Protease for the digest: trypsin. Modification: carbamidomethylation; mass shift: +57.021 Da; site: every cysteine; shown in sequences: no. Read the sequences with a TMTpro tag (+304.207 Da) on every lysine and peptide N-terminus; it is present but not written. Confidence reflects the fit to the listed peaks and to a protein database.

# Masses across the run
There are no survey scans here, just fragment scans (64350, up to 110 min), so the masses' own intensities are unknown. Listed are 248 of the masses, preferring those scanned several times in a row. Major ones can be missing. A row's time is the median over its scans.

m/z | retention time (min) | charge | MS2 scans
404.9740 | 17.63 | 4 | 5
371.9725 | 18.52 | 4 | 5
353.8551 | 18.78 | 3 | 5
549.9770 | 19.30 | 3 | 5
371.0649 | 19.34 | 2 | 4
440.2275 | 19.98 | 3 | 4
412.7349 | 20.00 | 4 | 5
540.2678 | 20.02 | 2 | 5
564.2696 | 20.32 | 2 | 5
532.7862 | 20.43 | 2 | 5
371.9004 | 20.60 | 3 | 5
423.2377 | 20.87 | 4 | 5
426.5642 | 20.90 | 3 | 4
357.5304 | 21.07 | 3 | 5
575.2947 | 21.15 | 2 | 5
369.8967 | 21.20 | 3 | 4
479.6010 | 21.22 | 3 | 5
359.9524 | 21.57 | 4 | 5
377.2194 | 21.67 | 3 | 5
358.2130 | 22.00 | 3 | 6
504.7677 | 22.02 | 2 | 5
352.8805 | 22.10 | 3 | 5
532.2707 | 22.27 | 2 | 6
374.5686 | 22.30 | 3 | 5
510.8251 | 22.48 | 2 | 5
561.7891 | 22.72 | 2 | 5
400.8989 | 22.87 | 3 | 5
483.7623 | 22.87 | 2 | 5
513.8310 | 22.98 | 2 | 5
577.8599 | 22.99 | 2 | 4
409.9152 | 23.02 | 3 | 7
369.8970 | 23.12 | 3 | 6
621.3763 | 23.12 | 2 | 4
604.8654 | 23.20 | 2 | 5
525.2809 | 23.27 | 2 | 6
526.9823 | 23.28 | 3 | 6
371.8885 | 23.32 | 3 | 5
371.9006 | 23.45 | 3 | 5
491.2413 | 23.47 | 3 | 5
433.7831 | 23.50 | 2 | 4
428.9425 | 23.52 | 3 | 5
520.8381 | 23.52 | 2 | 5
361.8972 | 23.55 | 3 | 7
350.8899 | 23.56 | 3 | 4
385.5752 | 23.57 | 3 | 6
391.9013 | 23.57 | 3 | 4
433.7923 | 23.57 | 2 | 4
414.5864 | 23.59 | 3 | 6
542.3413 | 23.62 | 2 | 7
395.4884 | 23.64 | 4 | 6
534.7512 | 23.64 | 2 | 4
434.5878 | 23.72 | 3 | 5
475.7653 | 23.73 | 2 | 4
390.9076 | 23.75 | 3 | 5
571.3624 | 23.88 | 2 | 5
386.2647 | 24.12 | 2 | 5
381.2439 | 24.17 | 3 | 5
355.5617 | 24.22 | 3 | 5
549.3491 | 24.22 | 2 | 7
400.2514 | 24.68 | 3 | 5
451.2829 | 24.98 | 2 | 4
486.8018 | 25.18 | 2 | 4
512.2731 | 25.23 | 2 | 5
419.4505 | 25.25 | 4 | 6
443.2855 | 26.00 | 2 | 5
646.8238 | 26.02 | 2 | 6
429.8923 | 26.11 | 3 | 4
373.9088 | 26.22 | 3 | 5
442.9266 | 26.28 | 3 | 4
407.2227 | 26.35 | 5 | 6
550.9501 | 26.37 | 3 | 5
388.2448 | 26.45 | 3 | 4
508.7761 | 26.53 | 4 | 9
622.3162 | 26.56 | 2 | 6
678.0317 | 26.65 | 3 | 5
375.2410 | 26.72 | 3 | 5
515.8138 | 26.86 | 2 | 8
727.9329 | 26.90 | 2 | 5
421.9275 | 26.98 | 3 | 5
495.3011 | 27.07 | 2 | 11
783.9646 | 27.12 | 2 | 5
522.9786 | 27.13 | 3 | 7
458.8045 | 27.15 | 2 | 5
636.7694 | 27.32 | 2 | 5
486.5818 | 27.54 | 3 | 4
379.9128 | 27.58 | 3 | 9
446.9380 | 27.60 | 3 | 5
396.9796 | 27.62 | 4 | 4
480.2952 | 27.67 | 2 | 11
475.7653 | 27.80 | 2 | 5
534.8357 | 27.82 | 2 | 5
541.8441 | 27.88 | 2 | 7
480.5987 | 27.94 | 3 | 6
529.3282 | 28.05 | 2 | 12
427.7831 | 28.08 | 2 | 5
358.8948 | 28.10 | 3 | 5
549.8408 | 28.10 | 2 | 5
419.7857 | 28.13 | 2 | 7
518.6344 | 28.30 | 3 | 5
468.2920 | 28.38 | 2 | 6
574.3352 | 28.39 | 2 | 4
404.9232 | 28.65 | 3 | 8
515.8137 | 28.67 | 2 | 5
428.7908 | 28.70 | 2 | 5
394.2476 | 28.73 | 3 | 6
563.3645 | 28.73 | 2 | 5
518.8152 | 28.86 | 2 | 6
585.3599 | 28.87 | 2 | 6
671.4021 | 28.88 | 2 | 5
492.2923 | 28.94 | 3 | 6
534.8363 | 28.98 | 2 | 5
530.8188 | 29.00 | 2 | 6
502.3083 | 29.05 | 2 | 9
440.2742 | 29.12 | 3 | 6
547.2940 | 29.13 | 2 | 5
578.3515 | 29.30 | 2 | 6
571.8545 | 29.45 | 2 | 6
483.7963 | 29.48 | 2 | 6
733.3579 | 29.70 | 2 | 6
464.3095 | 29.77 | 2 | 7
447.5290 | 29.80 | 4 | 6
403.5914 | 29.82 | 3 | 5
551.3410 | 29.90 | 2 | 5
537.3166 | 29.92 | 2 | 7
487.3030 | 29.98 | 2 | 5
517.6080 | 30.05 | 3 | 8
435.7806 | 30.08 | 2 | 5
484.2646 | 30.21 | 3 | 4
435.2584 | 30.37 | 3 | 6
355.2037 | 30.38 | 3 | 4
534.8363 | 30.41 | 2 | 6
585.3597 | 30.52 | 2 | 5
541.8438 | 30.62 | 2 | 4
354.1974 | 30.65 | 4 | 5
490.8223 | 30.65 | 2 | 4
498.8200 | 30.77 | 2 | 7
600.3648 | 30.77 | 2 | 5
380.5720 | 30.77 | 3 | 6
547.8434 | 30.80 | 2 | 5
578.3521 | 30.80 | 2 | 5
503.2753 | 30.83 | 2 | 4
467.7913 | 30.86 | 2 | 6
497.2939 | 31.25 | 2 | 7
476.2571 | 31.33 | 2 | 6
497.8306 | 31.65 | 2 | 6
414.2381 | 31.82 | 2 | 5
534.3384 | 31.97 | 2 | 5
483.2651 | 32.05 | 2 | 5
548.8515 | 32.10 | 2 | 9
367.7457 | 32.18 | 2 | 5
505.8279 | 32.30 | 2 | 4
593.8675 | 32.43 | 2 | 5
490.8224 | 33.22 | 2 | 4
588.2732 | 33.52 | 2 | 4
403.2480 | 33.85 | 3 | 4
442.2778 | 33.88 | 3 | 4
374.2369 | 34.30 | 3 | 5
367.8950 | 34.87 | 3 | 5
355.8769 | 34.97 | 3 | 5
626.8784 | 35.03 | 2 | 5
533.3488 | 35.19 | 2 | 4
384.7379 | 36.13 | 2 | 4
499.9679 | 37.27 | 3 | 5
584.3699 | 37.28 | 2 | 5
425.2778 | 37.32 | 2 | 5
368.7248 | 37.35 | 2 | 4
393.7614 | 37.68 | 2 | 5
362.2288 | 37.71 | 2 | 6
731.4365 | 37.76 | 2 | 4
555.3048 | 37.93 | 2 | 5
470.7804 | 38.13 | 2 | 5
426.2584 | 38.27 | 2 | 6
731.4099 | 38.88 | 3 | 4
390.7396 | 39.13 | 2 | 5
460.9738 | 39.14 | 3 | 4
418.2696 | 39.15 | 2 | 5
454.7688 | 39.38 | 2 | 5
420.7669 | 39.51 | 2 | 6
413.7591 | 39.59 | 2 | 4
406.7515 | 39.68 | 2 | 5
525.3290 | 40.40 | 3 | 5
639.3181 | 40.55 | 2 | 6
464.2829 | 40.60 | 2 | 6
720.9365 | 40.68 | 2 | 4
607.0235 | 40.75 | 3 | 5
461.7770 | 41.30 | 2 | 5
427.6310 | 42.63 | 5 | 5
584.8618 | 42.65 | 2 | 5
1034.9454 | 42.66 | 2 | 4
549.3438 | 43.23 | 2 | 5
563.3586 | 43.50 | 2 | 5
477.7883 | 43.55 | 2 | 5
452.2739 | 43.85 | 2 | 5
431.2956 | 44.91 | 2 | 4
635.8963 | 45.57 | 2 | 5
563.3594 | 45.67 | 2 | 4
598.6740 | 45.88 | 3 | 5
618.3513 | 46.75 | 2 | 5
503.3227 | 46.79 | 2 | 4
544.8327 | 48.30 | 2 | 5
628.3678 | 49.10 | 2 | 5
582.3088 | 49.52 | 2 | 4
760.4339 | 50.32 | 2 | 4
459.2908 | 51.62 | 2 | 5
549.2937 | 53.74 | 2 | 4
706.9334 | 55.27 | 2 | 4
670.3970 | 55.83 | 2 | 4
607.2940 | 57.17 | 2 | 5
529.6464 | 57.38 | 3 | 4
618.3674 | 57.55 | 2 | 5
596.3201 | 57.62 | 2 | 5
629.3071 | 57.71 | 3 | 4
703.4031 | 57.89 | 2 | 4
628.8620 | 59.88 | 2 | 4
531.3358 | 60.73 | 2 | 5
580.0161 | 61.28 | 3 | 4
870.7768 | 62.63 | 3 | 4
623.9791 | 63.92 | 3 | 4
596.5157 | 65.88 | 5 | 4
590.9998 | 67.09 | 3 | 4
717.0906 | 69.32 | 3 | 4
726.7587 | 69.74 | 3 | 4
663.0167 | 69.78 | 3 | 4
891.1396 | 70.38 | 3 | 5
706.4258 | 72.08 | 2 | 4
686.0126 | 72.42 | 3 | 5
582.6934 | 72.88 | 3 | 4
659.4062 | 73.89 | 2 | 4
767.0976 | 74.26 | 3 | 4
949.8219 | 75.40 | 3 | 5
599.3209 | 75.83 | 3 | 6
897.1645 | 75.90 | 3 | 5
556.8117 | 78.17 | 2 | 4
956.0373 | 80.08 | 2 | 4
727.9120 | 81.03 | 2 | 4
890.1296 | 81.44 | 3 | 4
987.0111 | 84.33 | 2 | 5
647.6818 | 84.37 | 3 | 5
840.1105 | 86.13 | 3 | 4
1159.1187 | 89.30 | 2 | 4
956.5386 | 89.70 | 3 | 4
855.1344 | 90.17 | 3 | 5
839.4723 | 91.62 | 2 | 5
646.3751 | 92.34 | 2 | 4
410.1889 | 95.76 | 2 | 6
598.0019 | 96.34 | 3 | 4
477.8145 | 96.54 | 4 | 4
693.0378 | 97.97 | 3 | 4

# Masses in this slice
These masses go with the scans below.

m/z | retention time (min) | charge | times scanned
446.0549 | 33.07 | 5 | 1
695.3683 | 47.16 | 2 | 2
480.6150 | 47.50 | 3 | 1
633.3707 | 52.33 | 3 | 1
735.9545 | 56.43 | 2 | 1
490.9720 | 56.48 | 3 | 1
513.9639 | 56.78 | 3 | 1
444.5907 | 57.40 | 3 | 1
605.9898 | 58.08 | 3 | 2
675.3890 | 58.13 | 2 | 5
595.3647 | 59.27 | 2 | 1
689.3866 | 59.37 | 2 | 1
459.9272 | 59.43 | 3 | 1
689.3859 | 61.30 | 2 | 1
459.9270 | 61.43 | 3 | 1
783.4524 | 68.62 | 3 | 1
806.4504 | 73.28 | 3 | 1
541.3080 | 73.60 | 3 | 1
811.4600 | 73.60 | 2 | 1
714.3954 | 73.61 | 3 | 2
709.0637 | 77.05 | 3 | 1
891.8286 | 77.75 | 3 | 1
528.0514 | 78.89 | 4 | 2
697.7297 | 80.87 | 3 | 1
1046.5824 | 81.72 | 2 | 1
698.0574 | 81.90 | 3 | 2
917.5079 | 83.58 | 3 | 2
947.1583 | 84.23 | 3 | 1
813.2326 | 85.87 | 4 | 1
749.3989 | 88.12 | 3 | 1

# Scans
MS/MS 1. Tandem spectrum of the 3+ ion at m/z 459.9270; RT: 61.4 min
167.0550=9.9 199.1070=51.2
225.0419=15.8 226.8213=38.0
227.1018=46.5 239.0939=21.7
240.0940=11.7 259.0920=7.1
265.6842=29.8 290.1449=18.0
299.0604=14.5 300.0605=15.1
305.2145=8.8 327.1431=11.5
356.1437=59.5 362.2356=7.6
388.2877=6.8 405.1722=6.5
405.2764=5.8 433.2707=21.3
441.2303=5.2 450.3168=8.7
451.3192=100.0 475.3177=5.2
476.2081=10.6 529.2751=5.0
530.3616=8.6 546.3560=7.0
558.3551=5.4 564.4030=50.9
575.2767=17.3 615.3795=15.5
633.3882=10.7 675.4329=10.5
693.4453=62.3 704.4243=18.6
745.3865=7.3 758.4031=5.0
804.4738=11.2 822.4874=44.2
Ion assignments:
290.1449 → y2
405.1722 → y3
476.2081 → y4
575.2767 → y5
745.3865 → y7
362.2356 → b1
433.2707 → b2
546.3560 → b3
633.3882 → b4
704.4243 → b5
615.3795 → b4-18
405.2764 → a2
305.2145 → tag ion
Proposed peptides:
* GALSAVVADS(fo)R, 90%

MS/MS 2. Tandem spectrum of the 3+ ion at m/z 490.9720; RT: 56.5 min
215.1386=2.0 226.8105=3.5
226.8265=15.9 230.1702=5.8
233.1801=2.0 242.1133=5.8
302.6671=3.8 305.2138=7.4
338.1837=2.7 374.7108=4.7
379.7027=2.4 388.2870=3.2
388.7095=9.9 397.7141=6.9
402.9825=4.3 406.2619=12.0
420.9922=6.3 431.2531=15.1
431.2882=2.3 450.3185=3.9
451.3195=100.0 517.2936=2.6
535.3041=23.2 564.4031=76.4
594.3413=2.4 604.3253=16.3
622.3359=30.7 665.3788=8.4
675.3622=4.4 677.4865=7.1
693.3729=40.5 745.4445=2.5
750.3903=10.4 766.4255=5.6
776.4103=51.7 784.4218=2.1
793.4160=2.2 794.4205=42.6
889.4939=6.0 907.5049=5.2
Ion assignments:
451.3195 → y1
564.4031 → y2
677.4865 → y3
406.2619 → b1
535.3041 → b2
622.3359 → b3
693.3729 → b4
794.4205 → b5
907.5049 → b6
517.2936 → b2-18
604.3253 → b3-18
675.3622 → b4-18
776.4103 → b5-18
889.4939 → b6-18
594.3413 → a3
665.3788 → a4
766.4255 → a5
215.1386 → int(TI)
305.2138 → tag ion
Proposed peptides:
* TESATILK, 99%

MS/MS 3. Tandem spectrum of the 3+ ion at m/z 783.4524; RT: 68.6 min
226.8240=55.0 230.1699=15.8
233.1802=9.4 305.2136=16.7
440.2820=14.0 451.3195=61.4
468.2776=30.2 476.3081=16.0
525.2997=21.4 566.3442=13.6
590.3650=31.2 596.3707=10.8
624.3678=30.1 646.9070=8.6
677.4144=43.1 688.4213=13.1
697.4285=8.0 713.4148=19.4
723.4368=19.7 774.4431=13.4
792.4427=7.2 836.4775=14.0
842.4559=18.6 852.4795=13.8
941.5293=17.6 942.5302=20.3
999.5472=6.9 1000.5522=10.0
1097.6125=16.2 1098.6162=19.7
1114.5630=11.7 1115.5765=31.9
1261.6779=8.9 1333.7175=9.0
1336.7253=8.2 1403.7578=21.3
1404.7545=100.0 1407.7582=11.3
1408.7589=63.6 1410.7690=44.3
Ion assignments:
451.3195 → y1
677.4144 → y3
792.4427 → y4
476.3081 → b3^2
590.3650 → b5^2
646.9070 → b6^2
697.4285 → b7^2
836.4775 → b9^2
688.4213 → b7-18^2
305.2136 → tag ion
Proposed peptides:
* KVDIDITYDPEK, 99%

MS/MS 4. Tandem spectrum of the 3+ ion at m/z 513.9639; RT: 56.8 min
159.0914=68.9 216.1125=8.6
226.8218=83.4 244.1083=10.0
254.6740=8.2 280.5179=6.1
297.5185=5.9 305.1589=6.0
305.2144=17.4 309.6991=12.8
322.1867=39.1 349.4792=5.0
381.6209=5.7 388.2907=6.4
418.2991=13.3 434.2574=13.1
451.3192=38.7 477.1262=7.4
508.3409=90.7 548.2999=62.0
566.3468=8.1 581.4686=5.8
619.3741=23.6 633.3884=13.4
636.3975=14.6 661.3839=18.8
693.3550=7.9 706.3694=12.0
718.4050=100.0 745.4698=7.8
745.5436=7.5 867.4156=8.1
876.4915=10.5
Ion assignments:
451.3192 → y1
508.3409 → y2
254.6740 → y2^2
636.3975 → y3
434.2574 → b1
548.2999 → b2
661.3839 → b3
718.4050 → b4
619.3741 → y3-17
633.3884 → a3
216.1125 → int(GW-28)
244.1083 → int(GW)
159.0914 → W immonium
305.2144 → tag ion
Proposed peptides:
* ENLGWQGK, 99%

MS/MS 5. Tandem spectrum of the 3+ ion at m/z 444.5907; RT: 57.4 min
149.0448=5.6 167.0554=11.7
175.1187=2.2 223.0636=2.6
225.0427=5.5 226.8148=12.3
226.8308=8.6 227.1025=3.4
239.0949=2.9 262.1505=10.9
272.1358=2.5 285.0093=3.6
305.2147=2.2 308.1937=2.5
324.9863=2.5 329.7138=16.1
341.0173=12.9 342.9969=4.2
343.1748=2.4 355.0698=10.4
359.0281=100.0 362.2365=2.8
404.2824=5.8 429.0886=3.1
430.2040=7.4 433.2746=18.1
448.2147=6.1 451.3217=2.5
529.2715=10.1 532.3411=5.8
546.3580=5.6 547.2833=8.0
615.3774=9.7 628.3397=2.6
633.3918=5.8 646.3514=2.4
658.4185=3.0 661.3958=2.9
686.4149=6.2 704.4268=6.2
Against scan 1, this peptide measures about 46.01 Da lighter. Shared peaks include scan 1's b1, b2, b3, b4 and b5. Moved by the same mass: scan 1's y4 to 430.2040, y5 to 529.2715.
Ion assignments:
175.1187 → y1
262.1505 → y2
430.2040 → y4
529.2715 → y5
628.3397 → y6
362.2365 → b1
433.2746 → b2
546.3580 → b3
633.3918 → b4
704.4268 → b5
615.3774 → b4-18
686.4149 → b5-18
305.2147 → tag ion
Proposed peptides:
* GALSAVVAD(-h2o)SR, 55%
* GALS(-h2o)AVVADSR, 20%
* anything else, 25%
Too few site-determining ions to place the modification firmly.

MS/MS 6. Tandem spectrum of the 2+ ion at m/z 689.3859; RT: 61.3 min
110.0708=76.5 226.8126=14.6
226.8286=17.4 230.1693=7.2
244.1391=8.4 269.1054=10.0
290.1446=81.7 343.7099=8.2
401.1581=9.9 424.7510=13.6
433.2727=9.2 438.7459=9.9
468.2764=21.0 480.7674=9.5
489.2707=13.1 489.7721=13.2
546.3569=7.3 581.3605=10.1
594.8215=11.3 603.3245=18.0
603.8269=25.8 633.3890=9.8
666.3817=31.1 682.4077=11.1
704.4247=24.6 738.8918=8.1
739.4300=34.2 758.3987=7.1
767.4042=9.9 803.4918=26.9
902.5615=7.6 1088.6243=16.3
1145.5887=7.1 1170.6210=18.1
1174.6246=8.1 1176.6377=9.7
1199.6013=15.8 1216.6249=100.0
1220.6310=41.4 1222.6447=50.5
The same neutral mass as scan 1, at another charge and at about the same time. The peaks in common include scan 1's b2, b3, b4, b5 and y2.
Ion assignments:
290.1446 → y2
433.2727 → b2
546.3569 → b3
633.3890 → b4
704.4247 → b5
803.4918 → b6
902.5615 → b7
1088.6243 → b9
Proposed peptides:
* GALSAVVADS(fo)R, 90%

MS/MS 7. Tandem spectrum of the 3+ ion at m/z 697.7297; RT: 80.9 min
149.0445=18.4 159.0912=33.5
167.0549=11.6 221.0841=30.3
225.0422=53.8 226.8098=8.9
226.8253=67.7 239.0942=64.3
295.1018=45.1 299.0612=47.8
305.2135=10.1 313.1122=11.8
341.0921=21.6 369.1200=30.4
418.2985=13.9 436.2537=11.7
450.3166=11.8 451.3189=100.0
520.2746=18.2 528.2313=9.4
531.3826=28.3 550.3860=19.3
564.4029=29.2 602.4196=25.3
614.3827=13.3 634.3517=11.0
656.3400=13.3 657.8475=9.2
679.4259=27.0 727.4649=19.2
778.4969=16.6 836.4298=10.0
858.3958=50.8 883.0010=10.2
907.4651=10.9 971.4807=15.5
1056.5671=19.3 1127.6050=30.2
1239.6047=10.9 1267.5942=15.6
Ion assignments:
451.3189 → y1
550.3860 → y2
679.4259 → y3
778.4969 → y4
418.2985 → b1
531.3826 → b2
602.4196 → b3
1056.5671 → b8
1127.6050 → b9
159.0912 → W immonium
305.2135 → tag ion
Proposed peptides:
* IIAADNGD(-h2o)AWVEVK, 45%
* IIAAD(-h2o)NGDAWVEVK, 40%
* anything else, 15%
Too few site-determining ions to place the modification firmly.

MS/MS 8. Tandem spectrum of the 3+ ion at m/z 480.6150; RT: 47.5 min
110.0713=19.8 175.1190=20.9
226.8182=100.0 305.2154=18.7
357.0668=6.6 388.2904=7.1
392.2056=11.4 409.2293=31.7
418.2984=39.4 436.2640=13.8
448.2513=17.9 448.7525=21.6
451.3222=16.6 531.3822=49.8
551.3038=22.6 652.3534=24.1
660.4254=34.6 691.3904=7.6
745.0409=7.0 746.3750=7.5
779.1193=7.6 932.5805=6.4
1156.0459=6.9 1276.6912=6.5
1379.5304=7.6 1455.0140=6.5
Ion assignments:
175.1190 → y1
409.2293 → y3
551.3038 → y5
652.3534 → y6
418.2984 → b1
531.3822 → b2
660.4254 → b3
392.2056 → y3-17
110.0713 → H immonium
305.2154 → tag ion
Proposed peptides:
* LLEQTAAPHR, 99%

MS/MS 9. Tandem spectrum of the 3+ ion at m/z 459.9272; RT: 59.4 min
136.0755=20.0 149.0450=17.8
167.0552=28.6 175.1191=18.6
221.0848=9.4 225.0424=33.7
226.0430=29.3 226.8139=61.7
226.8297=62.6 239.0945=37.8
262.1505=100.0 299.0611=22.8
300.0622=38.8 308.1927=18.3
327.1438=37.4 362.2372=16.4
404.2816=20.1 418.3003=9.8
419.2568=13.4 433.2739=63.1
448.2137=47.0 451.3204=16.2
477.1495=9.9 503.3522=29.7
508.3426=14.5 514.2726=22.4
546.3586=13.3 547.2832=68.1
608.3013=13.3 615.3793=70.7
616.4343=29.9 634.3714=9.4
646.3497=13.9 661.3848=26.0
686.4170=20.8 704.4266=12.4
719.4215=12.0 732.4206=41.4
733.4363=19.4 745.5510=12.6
Same precursor as scan 1, but 2 min earlier. A modification may sit on another residue here, which would move the fragments between the two sites. Recurring here: that scan's b1, b2 and b3.
Ion assignments:
175.1191 → y1
262.1505 → y2
448.2137 → y4
547.2832 → y5
646.3497 → y6
362.2372 → b1
433.2739 → b2
546.3586 → b3
661.3848 → b4
732.4206 → b5
704.4266 → a5
Proposed peptides:
* GALS(fo)AVVADSR, 85%
* anything else, 15%

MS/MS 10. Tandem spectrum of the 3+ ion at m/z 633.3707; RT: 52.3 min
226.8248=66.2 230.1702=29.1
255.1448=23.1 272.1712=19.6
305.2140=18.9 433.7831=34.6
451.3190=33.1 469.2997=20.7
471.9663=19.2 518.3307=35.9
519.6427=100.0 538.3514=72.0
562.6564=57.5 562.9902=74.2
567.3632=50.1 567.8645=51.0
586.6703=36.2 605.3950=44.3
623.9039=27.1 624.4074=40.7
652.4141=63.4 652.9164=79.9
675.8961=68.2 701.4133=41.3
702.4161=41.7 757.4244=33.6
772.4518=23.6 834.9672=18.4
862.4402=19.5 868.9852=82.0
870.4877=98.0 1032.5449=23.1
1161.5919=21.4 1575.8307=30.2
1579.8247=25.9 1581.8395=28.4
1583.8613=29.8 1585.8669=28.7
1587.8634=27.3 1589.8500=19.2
Ion assignments:
272.1712 → y2
862.4402 → y7
1032.5449 → y9
1161.5919 → y10
433.7831 → b2^2
469.2997 → b3^2
675.8961 → b7^2
757.4244 → b8^2
255.1448 → y2-17
305.2140 → tag ion
Proposed peptides:
* KEAVNAEYIPR, 99%

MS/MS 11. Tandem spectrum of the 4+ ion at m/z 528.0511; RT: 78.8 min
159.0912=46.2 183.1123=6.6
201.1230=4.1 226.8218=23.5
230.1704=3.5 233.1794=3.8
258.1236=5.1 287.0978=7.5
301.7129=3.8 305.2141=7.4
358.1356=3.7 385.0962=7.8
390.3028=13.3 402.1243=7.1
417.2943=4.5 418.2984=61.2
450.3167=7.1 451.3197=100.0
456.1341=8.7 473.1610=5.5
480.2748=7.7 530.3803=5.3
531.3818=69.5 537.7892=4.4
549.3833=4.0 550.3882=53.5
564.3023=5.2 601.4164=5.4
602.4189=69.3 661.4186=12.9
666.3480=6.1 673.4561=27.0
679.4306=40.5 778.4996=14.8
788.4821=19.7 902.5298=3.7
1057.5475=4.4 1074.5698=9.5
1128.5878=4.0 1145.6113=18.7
Ion assignments:
451.3197 → y1
550.3882 → y2
679.4306 → y3
778.4996 → y4
418.2984 → b1
531.3818 → b2
602.4189 → b3
673.4561 → b4
788.4821 → b5
902.5298 → b6
1074.5698 → b8
1145.6113 → b9
661.4186 → y3-18
1057.5475 → b8-17
1128.5878 → b9-17
390.3028 → a1
258.1236 → int(AW)
287.0978 → int(DNG)
358.1356 → int(ADNG)
402.1243 → int(DNGD)
159.0912 → W immonium
305.2141 → tag ion
Proposed peptides:
* IIAADNGDAWVEVK, 99%

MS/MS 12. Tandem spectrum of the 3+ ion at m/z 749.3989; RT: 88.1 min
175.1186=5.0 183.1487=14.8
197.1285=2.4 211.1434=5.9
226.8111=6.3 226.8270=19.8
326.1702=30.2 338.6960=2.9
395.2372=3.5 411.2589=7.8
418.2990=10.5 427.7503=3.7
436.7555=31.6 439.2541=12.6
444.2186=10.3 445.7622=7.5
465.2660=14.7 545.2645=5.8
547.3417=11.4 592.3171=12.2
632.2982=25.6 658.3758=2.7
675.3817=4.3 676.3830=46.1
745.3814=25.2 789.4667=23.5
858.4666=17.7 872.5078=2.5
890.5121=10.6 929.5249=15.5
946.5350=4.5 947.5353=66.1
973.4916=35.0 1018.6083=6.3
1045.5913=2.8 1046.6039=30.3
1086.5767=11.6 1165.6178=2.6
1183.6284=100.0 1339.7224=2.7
Ion assignments: none made
Proposed peptides: not identified

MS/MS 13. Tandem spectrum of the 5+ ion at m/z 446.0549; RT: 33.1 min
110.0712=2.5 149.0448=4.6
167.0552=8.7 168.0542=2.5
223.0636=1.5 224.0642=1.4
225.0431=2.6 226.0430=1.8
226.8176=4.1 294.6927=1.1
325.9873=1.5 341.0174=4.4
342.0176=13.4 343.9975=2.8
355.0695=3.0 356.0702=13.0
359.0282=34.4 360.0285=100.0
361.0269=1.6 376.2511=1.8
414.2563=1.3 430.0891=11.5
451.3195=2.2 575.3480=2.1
Ion assignments:
451.3195 → y1
294.6927 → y2^2
376.2511 → b1
575.3480 → b3
110.0712 → H immonium
Proposed peptides:
* AAQHDYKTDHK, 70%
* anything else, 30%

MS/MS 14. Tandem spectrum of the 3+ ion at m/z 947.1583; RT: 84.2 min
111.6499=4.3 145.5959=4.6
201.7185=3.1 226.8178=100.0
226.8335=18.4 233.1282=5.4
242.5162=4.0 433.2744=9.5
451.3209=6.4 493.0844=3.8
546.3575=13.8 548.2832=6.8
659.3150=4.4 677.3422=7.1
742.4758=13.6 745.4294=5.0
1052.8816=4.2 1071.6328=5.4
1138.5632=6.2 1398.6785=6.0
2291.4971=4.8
Ion assignments:
548.2832 → y4
1138.5632 → y9
1398.6785 → y11
433.2744 → b1
546.3575 → b2
742.4758 → b4
1071.6328 → b7
659.3150 → y5-17
Proposed peptides:
* QIPVLSEQQNPYAYLDQPEFR, 90%

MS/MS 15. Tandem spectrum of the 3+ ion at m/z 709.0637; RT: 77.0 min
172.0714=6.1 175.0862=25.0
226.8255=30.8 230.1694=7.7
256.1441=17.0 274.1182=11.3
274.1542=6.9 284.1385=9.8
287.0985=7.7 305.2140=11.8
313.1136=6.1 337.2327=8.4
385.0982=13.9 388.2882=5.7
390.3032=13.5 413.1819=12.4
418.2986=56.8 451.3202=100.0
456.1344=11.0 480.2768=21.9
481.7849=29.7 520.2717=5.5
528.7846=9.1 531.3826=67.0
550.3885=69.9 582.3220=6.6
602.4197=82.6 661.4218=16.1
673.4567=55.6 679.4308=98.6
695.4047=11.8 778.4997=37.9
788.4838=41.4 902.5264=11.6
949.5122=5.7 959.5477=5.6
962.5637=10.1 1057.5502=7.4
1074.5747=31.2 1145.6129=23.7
Compared with scan 11, the neutral mass is about 15.99 Da heavier. The peaks in common include scan 11's b5, b6, b8, b9, y1, y2, y3 and y4.
Ion assignments:
451.3202 → y1
550.3885 → y2
679.4308 → y3
778.4997 → y4
418.2986 → b1
531.3826 → b2
602.4197 → b3
673.4567 → b4
788.4838 → b5
902.5264 → b6
959.5477 → b7
1074.5747 → b8
1145.6129 → b9
661.4218 → y3-18
962.5637 → y5-18
481.7849 → y5-18^2
1057.5502 → b8-17
390.3032 → a1
172.0714 → int(NG)
274.1182 → int(AW(ox))
287.0985 → int(DNG)
305.2140 → tag ion
Proposed peptides:
* IIAADNGDAW(ox)VEVK, 90%

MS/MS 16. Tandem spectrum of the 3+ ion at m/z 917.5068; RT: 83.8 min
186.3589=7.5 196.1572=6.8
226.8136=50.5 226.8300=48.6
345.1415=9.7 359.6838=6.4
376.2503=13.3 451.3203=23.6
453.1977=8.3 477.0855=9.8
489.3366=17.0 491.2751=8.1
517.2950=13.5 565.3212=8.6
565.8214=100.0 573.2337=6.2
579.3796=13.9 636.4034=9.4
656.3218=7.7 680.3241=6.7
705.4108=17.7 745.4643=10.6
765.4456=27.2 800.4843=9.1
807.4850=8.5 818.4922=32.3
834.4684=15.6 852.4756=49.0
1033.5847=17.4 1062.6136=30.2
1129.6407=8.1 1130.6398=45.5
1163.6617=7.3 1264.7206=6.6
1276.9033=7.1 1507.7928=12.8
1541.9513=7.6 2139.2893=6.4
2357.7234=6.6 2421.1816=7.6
Ion assignments:
451.3203 → y1
579.3796 → y2
807.4850 → y4
1033.5847 → y6
517.2950 → y6^2
1130.6398 → y7
565.8214 → y7^2
376.2503 → b1
489.3366 → b2
636.4034 → b3
765.4456 → b4
852.4756 → b5
1062.6136 → b7
1163.6617 → b8
1264.7206 → b9
1507.7928 → b11
834.4684 → b5-18
345.1415 → int(TQD)
453.1977 → int(PPEE)
656.3218 → int(PLTTQD)
680.3241 → int(PPEEVQ)
Proposed peptides:
* ALFESPLTTQDLPPEEVQK, 99%

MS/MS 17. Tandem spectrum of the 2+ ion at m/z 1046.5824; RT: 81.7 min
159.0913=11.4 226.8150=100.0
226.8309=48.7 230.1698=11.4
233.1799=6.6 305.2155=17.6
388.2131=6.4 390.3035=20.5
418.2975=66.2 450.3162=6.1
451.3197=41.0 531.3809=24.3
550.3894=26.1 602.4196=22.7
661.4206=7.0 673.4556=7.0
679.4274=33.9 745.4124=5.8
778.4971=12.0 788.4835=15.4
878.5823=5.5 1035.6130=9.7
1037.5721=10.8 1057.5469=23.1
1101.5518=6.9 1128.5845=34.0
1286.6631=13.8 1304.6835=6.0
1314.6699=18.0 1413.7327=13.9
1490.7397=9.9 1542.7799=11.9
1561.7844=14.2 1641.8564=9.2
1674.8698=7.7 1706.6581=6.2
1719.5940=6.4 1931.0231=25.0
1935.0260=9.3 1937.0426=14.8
Compared with scan 11, this peptide measures about 17.03 Da lighter. Recurring here: scan 11's b2, b3, b4, b5, y1, y2, y3 and y4. Moved by the same mass: that scan's b8 to 1057.5469, b9 to 1128.5845.
Ion assignments:
451.3197 → y1
550.3894 → y2
679.4274 → y3
778.4971 → y4
1035.6130 → y6
1304.6835 → y9
1490.7397 → y11
1561.7844 → y12
1674.8698 → y13
418.2975 → b1
531.3809 → b2
602.4196 → b3
673.4556 → b4
788.4835 → b5
1057.5469 → b8
1128.5845 → b9
1314.6699 → b10
1413.7327 → b11
1542.7799 → b12
1641.8564 → b13
661.4206 → y3-18
1286.6631 → y9-18
390.3035 → a1
1037.5721 → prec-18^2
159.0913 → W immonium
305.2155 → tag ion
Proposed peptides:
* IIAADN(-nh3)GDAWVEVK, 70%
* anything else, 30%

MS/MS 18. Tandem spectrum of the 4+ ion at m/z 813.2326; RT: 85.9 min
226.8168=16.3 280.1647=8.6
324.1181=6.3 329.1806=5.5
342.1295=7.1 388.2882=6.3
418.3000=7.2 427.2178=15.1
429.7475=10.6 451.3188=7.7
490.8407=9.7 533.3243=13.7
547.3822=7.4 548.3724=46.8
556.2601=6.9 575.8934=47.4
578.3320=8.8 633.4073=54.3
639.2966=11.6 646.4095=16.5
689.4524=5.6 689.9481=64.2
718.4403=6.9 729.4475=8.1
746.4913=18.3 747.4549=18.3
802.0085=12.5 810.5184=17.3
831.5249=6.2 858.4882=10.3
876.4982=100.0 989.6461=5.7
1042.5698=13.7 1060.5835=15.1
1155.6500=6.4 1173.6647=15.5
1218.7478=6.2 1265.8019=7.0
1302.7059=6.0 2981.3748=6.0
Ion assignments:
451.3188 → y1
548.3724 → y2
490.8407 → y3^2
547.3822 → y4^2
575.8934 → y5^2
689.4524 → y7^2
418.3000 → b1
533.3243 → b2
646.4095 → b3
747.4549 → b4
876.4982 → b5
1060.5835 → b7
1173.6647 → b8
1302.7059 → b9
729.4475 → b4-18
858.4882 → b5-18
1042.5698 → b7-18
1155.6500 → b8-18
329.1806 → int(TVQ)
427.2178 → int(EPSI)
556.2601 → int(PSIEE)
Proposed peptides:
* IDITEPSIEETVQIINGLKPK, 99%

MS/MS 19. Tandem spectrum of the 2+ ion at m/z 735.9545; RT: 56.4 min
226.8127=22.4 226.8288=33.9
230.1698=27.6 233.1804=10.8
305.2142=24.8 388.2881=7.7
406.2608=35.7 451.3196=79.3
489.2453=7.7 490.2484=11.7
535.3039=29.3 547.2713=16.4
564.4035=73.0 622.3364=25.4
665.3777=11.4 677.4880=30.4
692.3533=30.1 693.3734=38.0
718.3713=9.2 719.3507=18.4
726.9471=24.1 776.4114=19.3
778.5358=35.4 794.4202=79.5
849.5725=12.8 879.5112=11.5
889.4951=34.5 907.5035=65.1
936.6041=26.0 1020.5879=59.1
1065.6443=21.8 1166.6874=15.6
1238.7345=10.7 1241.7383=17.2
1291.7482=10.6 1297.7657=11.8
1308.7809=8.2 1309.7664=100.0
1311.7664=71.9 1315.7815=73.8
Same neutral mass as scan 2, in a different charge state and at about the same time. The peaks in common include that scan's b2, b3, b4, b5, b6, y1, y2 and y3.
Ion assignments:
451.3196 → y1
564.4035 → y2
677.4880 → y3
778.5358 → y4
849.5725 → y5
936.6041 → y6
1065.6443 → y7
406.2608 → b1
535.3039 → b2
622.3364 → b3
693.3734 → b4
794.4202 → b5
907.5035 → b6
1020.5879 → b7
776.4114 → b5-18
889.4951 → b6-18
665.3777 → a4
879.5112 → a6
726.9471 → prec-18^2
305.2142 → tag ion
Proposed peptides:
* TESATILK, 99%

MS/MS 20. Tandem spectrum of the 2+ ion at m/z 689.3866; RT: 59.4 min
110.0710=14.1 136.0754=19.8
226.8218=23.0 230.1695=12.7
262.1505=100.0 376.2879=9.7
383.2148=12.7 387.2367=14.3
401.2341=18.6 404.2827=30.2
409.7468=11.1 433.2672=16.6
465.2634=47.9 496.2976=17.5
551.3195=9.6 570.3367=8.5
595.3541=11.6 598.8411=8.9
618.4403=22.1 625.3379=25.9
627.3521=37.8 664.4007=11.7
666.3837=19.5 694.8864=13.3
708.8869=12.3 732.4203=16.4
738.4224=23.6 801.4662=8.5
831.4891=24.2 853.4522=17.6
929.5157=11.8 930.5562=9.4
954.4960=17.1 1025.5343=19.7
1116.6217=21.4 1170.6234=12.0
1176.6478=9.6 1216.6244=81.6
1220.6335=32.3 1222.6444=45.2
Ion assignments:
262.1505 → y2
732.4203 → b5
831.4891 → b6
930.5562 → b7
1116.6217 → b9
Proposed peptides:
* GALS(fo)AVVADSR, 85%
* anything else, 15%

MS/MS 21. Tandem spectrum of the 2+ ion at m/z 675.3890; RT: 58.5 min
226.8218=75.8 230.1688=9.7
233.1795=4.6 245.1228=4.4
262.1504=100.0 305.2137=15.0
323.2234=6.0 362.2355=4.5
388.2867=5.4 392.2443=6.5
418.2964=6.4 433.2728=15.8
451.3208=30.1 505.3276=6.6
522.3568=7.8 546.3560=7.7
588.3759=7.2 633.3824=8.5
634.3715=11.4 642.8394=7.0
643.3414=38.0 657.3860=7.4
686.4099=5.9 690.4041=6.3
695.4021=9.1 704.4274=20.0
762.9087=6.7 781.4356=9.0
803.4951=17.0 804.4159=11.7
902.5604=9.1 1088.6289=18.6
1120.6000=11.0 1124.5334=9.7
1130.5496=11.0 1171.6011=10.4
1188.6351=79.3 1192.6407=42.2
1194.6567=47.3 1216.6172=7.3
Against scan 6, the neutral mass is about 27.99 Da lighter. Recurring here: that scan's b2, b3, b4, b5, b6, b7 and b9. Moved by the same mass: that scan's y2 to 262.1504.
Ion assignments:
262.1504 → y2
804.4159 → y8
362.2355 → b1
433.2728 → b2
546.3560 → b3
633.3824 → b4
704.4274 → b5
803.4951 → b6
902.5604 → b7
1088.6289 → b9
245.1228 → y2-17
686.4099 → b5-18
305.2137 → tag ion
Proposed peptides:
* GALSAVVADSR, 99%

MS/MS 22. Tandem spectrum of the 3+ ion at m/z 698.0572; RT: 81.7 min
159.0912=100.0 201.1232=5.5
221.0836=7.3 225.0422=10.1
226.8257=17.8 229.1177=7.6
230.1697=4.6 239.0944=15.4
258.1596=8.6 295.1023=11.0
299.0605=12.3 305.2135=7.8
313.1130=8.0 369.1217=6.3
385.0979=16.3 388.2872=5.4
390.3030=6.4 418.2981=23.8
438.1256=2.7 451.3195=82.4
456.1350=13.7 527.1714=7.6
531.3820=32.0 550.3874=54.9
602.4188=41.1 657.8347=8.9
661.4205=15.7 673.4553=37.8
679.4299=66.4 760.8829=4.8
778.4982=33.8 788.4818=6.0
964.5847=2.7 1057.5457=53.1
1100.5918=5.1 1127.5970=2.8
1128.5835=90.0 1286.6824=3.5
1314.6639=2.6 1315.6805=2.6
Relative to scan 11, the neutral mass is about 17.03 Da lighter. Recurring here: scan 11's b2, b3, b4, b5, y1, y2, y3 and y4. Moved by the same mass: that scan's b8 to 1057.5457, b9 to 1128.5835.
Ion assignments:
451.3195 → y1
550.3874 → y2
679.4299 → y3
778.4982 → y4
964.5847 → y5
418.2981 → b1
531.3820 → b2
602.4188 → b3
673.4553 → b4
788.4818 → b5
1057.5457 → b8
1128.5835 → b9
1314.6639 → b10
661.4205 → y3-18
390.3030 → a1
1100.5918 → a9
201.1232 → int(VE-28)
229.1177 → int(VE)
385.0979 → int(DN(-nh3)GD)
159.0912 → W immonium
305.2135 → tag ion
Proposed peptides:
* IIAADN(-nh3)GDAWVEVK, 70%
* anything else, 30%

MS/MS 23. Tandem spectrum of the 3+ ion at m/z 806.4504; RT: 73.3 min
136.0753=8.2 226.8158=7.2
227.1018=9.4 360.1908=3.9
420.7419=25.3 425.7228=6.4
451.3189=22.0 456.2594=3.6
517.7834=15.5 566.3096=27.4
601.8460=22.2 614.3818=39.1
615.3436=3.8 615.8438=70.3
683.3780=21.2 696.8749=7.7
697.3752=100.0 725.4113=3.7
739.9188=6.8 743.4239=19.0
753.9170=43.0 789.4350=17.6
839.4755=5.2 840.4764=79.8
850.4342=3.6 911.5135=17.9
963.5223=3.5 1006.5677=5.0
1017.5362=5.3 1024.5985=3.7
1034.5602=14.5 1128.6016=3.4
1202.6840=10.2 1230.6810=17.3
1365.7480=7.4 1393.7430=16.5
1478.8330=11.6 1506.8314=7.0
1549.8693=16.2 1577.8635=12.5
Ion assignments:
451.3189 → y1
614.3818 → y2
743.4239 → y3
840.4764 → y4
420.7419 → y4^2
911.5135 → y5
456.2594 → y5^2
1024.5985 → y6
850.4342 → b4
425.7228 → b4^2
963.5223 → b5
1034.5602 → b6
517.7834 → b6^2
566.3096 → b7^2
1230.6810 → b8
615.8438 → b8^2
1393.7430 → b9
697.3752 → b9^2
1506.8314 → b10
753.9170 → b10^2
1577.8635 → b11
789.4350 → b11^2
725.4113 → y3-18
1017.5362 → b6-17
1006.5677 → a6
1202.6840 → a8
1365.7480 → a9
1478.8330 → a10
1549.8693 → a11
227.1018 → int(PE)
360.1908 → int(PVY)
136.0753 → Y immonium
Proposed peptides:
* MREEIAPVYLAPEYK, 99%

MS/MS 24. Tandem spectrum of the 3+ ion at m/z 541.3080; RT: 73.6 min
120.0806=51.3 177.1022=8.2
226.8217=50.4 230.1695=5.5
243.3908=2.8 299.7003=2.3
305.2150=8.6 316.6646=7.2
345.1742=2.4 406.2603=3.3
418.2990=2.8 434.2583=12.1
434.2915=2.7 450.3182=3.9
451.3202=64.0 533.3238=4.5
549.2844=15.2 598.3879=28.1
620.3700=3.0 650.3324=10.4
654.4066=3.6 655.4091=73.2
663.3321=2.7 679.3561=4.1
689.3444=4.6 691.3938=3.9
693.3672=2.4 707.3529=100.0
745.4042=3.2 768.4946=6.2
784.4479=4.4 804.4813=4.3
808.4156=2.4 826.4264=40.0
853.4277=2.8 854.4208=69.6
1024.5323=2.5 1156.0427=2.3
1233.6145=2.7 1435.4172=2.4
Ion assignments:
451.3202 → y1
598.3879 → y2
299.7003 → y2^2
655.4091 → y3
768.4946 → y4
434.2583 → b1
549.2844 → b2
650.3324 → b3
707.3529 → b4
854.4208 → b5
1024.5323 → b7
434.2915 → y1-17
689.3444 → b4-18
406.2603 → a1
679.3561 → a4
826.4264 → a5
120.0806 → F immonium
305.2150 → tag ion
Proposed peptides:
* EDTGFIGFK, 99%

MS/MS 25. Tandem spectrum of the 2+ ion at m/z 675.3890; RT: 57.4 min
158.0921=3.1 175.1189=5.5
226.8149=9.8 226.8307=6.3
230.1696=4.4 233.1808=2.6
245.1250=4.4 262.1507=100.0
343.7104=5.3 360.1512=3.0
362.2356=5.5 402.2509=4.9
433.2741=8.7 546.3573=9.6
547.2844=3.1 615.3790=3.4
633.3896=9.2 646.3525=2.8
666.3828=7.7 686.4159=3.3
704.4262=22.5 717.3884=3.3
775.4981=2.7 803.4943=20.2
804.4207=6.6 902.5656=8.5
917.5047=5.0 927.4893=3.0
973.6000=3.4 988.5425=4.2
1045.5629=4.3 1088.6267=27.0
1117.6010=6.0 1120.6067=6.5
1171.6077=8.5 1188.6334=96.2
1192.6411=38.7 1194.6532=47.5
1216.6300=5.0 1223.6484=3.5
Same precursor as scan 21. The peaks in common include that scan's b3, b4, b5, b6, b7, b9, y2 and y8.
Ion assignments:
175.1189 → y1
262.1507 → y2
547.2844 → y5
646.3525 → y6
717.3884 → y7
804.4207 → y8
917.5047 → y9
988.5425 → y10
362.2356 → b1
433.2741 → b2
546.3573 → b3
633.3896 → b4
704.4262 → b5
803.4943 → b6
902.5656 → b7
973.6000 → b8
1088.6267 → b9
158.0921 → y1-17
245.1250 → y2-17
360.1512 → y3-17
615.3790 → b4-18
686.4159 → b5-18
775.4981 → a6
666.3828 → prec-18^2
Proposed peptides:
* GALSAVVADSR, 99%

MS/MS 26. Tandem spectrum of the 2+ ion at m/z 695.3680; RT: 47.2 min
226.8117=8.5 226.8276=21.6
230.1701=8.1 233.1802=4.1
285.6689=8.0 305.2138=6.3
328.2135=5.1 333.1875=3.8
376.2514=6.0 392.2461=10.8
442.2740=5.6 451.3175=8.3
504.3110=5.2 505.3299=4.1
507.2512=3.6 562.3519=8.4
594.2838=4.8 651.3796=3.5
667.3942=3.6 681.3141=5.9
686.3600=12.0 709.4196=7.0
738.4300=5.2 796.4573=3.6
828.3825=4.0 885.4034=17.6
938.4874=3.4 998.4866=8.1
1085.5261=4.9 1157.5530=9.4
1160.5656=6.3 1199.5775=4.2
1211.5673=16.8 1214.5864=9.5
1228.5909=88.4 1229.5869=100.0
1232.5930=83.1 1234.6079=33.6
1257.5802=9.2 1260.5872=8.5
Ion assignments:
333.1875 → y3
507.2512 → y5
594.2838 → y6
681.3141 → y7
828.3825 → y8
885.4034 → y9
998.4866 → y10
392.2461 → b1
505.3299 → b2
562.3519 → b3
709.4196 → b4
796.4573 → b5
686.3600 → prec-18^2
305.2138 → tag ion
Proposed peptides:
* SIGFSSSSTGR, 99%
Probable co-eluting peptide: AQFASEK/2 at m/z 694.90, with y1 451.3175, b2 504.3110, b3 651.3796, y3 667.3942, y4 738.4300, b6 938.4874

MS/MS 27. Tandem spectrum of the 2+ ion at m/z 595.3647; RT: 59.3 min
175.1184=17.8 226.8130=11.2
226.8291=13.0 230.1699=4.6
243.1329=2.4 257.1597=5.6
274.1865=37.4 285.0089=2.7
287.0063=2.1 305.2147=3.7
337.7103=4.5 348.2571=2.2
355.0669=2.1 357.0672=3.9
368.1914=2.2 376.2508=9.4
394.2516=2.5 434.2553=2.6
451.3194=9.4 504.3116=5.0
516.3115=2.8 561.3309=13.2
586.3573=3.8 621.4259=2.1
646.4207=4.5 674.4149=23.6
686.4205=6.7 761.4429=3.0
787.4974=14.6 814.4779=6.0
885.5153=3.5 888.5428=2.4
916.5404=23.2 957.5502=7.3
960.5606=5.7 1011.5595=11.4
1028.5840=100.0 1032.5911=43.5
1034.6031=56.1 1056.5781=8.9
Ion assignments:
175.1184 → y1
274.1865 → y2
516.3115 → y4
686.4205 → y6
814.4779 → y7
376.2508 → b1
504.3116 → b2
561.3309 → b3
674.4149 → b4
787.4974 → b5
916.5404 → b6
257.1597 → y2-17
348.2571 → a1
646.4207 → a4
888.5428 → a6
586.3573 → prec-18^2
305.2147 → tag ion
Proposed peptides:
* AQGLLEVR, 99%

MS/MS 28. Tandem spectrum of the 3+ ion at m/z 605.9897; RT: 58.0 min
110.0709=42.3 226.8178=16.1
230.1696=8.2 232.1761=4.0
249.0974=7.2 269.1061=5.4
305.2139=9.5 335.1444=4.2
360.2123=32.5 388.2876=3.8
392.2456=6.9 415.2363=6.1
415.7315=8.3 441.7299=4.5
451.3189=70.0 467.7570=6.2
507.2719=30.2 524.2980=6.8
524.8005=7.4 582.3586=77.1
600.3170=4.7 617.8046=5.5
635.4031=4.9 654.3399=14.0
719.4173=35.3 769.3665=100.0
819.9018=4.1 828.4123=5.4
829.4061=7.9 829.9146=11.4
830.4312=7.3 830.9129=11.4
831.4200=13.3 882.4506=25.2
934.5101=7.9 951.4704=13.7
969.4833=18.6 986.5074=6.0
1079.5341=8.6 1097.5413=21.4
Ion assignments:
451.3189 → y1
582.3586 → y2
719.4173 → y3
360.2123 → y3^2
934.5101 → y5
467.7570 → y5^2
524.2980 → y6^2
392.2456 → b1
507.2719 → b2
654.3399 → b3
769.3665 → b4
882.4506 → b5
969.4833 → b6
1097.5413 → b7
617.8046 → b8^2
415.7315 → y4-17^2
951.4704 → b6-18
1079.5341 → b7-18
600.3170 → prec-17^3
269.1061 → int(HM)
110.0709 → H immonium
305.2139 → tag ion
524.8005 → y6^2+i
Proposed peptides:
* SDFDLSQHMK, 99%

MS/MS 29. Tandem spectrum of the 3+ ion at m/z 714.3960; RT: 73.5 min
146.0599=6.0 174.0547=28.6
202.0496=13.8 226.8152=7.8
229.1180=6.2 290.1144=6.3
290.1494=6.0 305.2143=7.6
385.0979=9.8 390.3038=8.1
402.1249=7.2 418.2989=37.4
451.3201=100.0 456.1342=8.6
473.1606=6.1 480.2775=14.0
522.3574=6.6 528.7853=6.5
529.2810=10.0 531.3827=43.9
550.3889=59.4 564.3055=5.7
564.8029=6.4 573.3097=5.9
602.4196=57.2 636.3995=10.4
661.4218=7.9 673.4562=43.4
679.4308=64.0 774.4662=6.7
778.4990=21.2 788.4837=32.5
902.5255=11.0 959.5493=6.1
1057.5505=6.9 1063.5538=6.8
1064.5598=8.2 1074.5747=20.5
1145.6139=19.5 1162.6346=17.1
Against scan 11, the neutral mass is about 31.99 Da heavier. Recurring here: scan 11's b5, b6, b8, b9, y1, y2, y3 and y4.
Ion assignments:
451.3201 → y1
550.3889 → y2
679.4308 → y3
778.4990 → y4
418.2989 → b1
531.3827 → b2
602.4196 → b3
673.4562 → b4
788.4837 → b5
902.5255 → b6
959.5493 → b7
1074.5747 → b8
1145.6139 → b9
661.4218 → y3-18
1057.5505 → b8-17
390.3038 → a1
229.1180 → int(VE)
290.1144 → int(AW(diox))
402.1249 → int(DNGD)
305.2143 → tag ion
Proposed peptides:
* IIAADNGDAW(diox)VEVK, 90%

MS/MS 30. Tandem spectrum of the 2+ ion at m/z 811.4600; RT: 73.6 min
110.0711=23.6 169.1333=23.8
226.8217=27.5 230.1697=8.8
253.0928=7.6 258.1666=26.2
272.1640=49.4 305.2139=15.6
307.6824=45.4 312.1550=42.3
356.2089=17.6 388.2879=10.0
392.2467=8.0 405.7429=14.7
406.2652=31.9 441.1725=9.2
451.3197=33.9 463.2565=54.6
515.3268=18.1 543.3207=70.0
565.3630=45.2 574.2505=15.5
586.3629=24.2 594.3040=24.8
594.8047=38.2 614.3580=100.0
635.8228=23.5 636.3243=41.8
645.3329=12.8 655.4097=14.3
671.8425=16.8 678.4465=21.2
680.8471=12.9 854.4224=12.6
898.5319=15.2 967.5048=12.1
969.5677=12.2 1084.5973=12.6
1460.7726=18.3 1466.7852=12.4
The same neutral mass as scan 24, in a different charge state and at about the same time. The peaks in common include that scan's b5, y1 and y3.
Ion assignments:
451.3197 → y1
655.4097 → y3
854.4224 → b5
967.5048 → b6
898.5319 → y5-17
406.2652 → a1
305.2139 → tag ion
Proposed peptides:
* EDTGFIGFK, 90%
Probable co-eluting peptide: THAPVDFDTAVASTITSHDAGYINK/4 at m/z 810.68, with b2 543.3207, y2 565.3630, b3 614.3580, y3 678.4465, y6 969.5677, y7 1084.5973

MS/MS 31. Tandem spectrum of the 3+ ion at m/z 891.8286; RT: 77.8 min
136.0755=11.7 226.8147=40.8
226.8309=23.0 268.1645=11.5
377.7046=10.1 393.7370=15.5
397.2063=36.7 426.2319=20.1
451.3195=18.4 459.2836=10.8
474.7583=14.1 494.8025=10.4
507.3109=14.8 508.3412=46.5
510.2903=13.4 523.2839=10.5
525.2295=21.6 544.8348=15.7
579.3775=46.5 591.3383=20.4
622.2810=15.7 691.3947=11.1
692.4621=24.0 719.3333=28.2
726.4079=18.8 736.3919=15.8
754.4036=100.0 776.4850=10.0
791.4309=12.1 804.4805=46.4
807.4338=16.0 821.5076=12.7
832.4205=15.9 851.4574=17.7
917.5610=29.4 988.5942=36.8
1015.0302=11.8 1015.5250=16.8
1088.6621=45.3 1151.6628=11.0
Ion assignments:
451.3195 → y1
508.3412 → y2
579.3775 → y3
692.4621 → y4
821.5076 → y5
1088.6621 → y8
544.8348 → y8^2
591.3383 → b3
754.4036 → b4
851.4574 → b5
804.4805 → y5-17
917.5610 → y6-17
459.2836 → y6-17^2
736.3919 → b4-18
726.4079 → a4
268.1645 → int(IPG)
397.2063 → int(PGLE)
510.2903 → int(PGLEI)
525.2295 → int(PPGASD)
136.0755 → Y immonium
Proposed peptides:
* QGTYPPPPGASDIPGLEIAGK, 90%

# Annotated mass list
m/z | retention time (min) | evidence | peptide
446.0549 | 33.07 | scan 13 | AAQHDYKTDHK (uncertain)
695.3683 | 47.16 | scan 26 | SIGFSSSSTGR
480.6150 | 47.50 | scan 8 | LLEQTAAPHR
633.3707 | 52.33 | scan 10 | KEAVNAEYIPR
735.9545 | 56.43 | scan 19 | TESATILK
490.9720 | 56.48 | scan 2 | TESATILK
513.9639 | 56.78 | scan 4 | ENLGWQGK
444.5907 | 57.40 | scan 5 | GALSAVVAD(-h2o)SR (uncertain)
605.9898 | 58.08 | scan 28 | SDFDLSQHMK
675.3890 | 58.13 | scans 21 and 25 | GALSAVVADSR
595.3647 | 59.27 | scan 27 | AQGLLEVR
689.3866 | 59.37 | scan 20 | GALS(fo)AVVADSR
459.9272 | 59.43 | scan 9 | GALS(fo)AVVADSR
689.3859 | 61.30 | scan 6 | GALSAVVADS(fo)R
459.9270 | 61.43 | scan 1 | GALSAVVADS(fo)R
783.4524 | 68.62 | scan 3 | KVDIDITYDPEK
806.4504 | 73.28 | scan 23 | MREEIAPVYLAPEYK
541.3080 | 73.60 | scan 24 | EDTGFIGFK
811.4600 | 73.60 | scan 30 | EDTGFIGFK
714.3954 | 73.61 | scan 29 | IIAADNGDAW(diox)VEVK
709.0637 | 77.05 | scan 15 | IIAADNGDAW(ox)VEVK
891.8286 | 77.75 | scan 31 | QGTYPPPPGASDIPGLEIAGK
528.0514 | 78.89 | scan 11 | IIAADNGDAWVEVK
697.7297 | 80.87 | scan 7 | IIAADNGD(-h2o)AWVEVK (site uncertain)
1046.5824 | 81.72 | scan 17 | IIAADN(-nh3)GDAWVEVK (uncertain)
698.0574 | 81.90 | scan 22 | IIAADN(-nh3)GDAWVEVK (uncertain)
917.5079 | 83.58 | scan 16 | ALFESPLTTQDLPPEEVQK
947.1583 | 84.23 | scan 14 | QIPVLSEQQNPYAYLDQPEFR
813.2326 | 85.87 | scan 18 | IDITEPSIEETVQIINGLKPK
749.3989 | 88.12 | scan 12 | unlabelled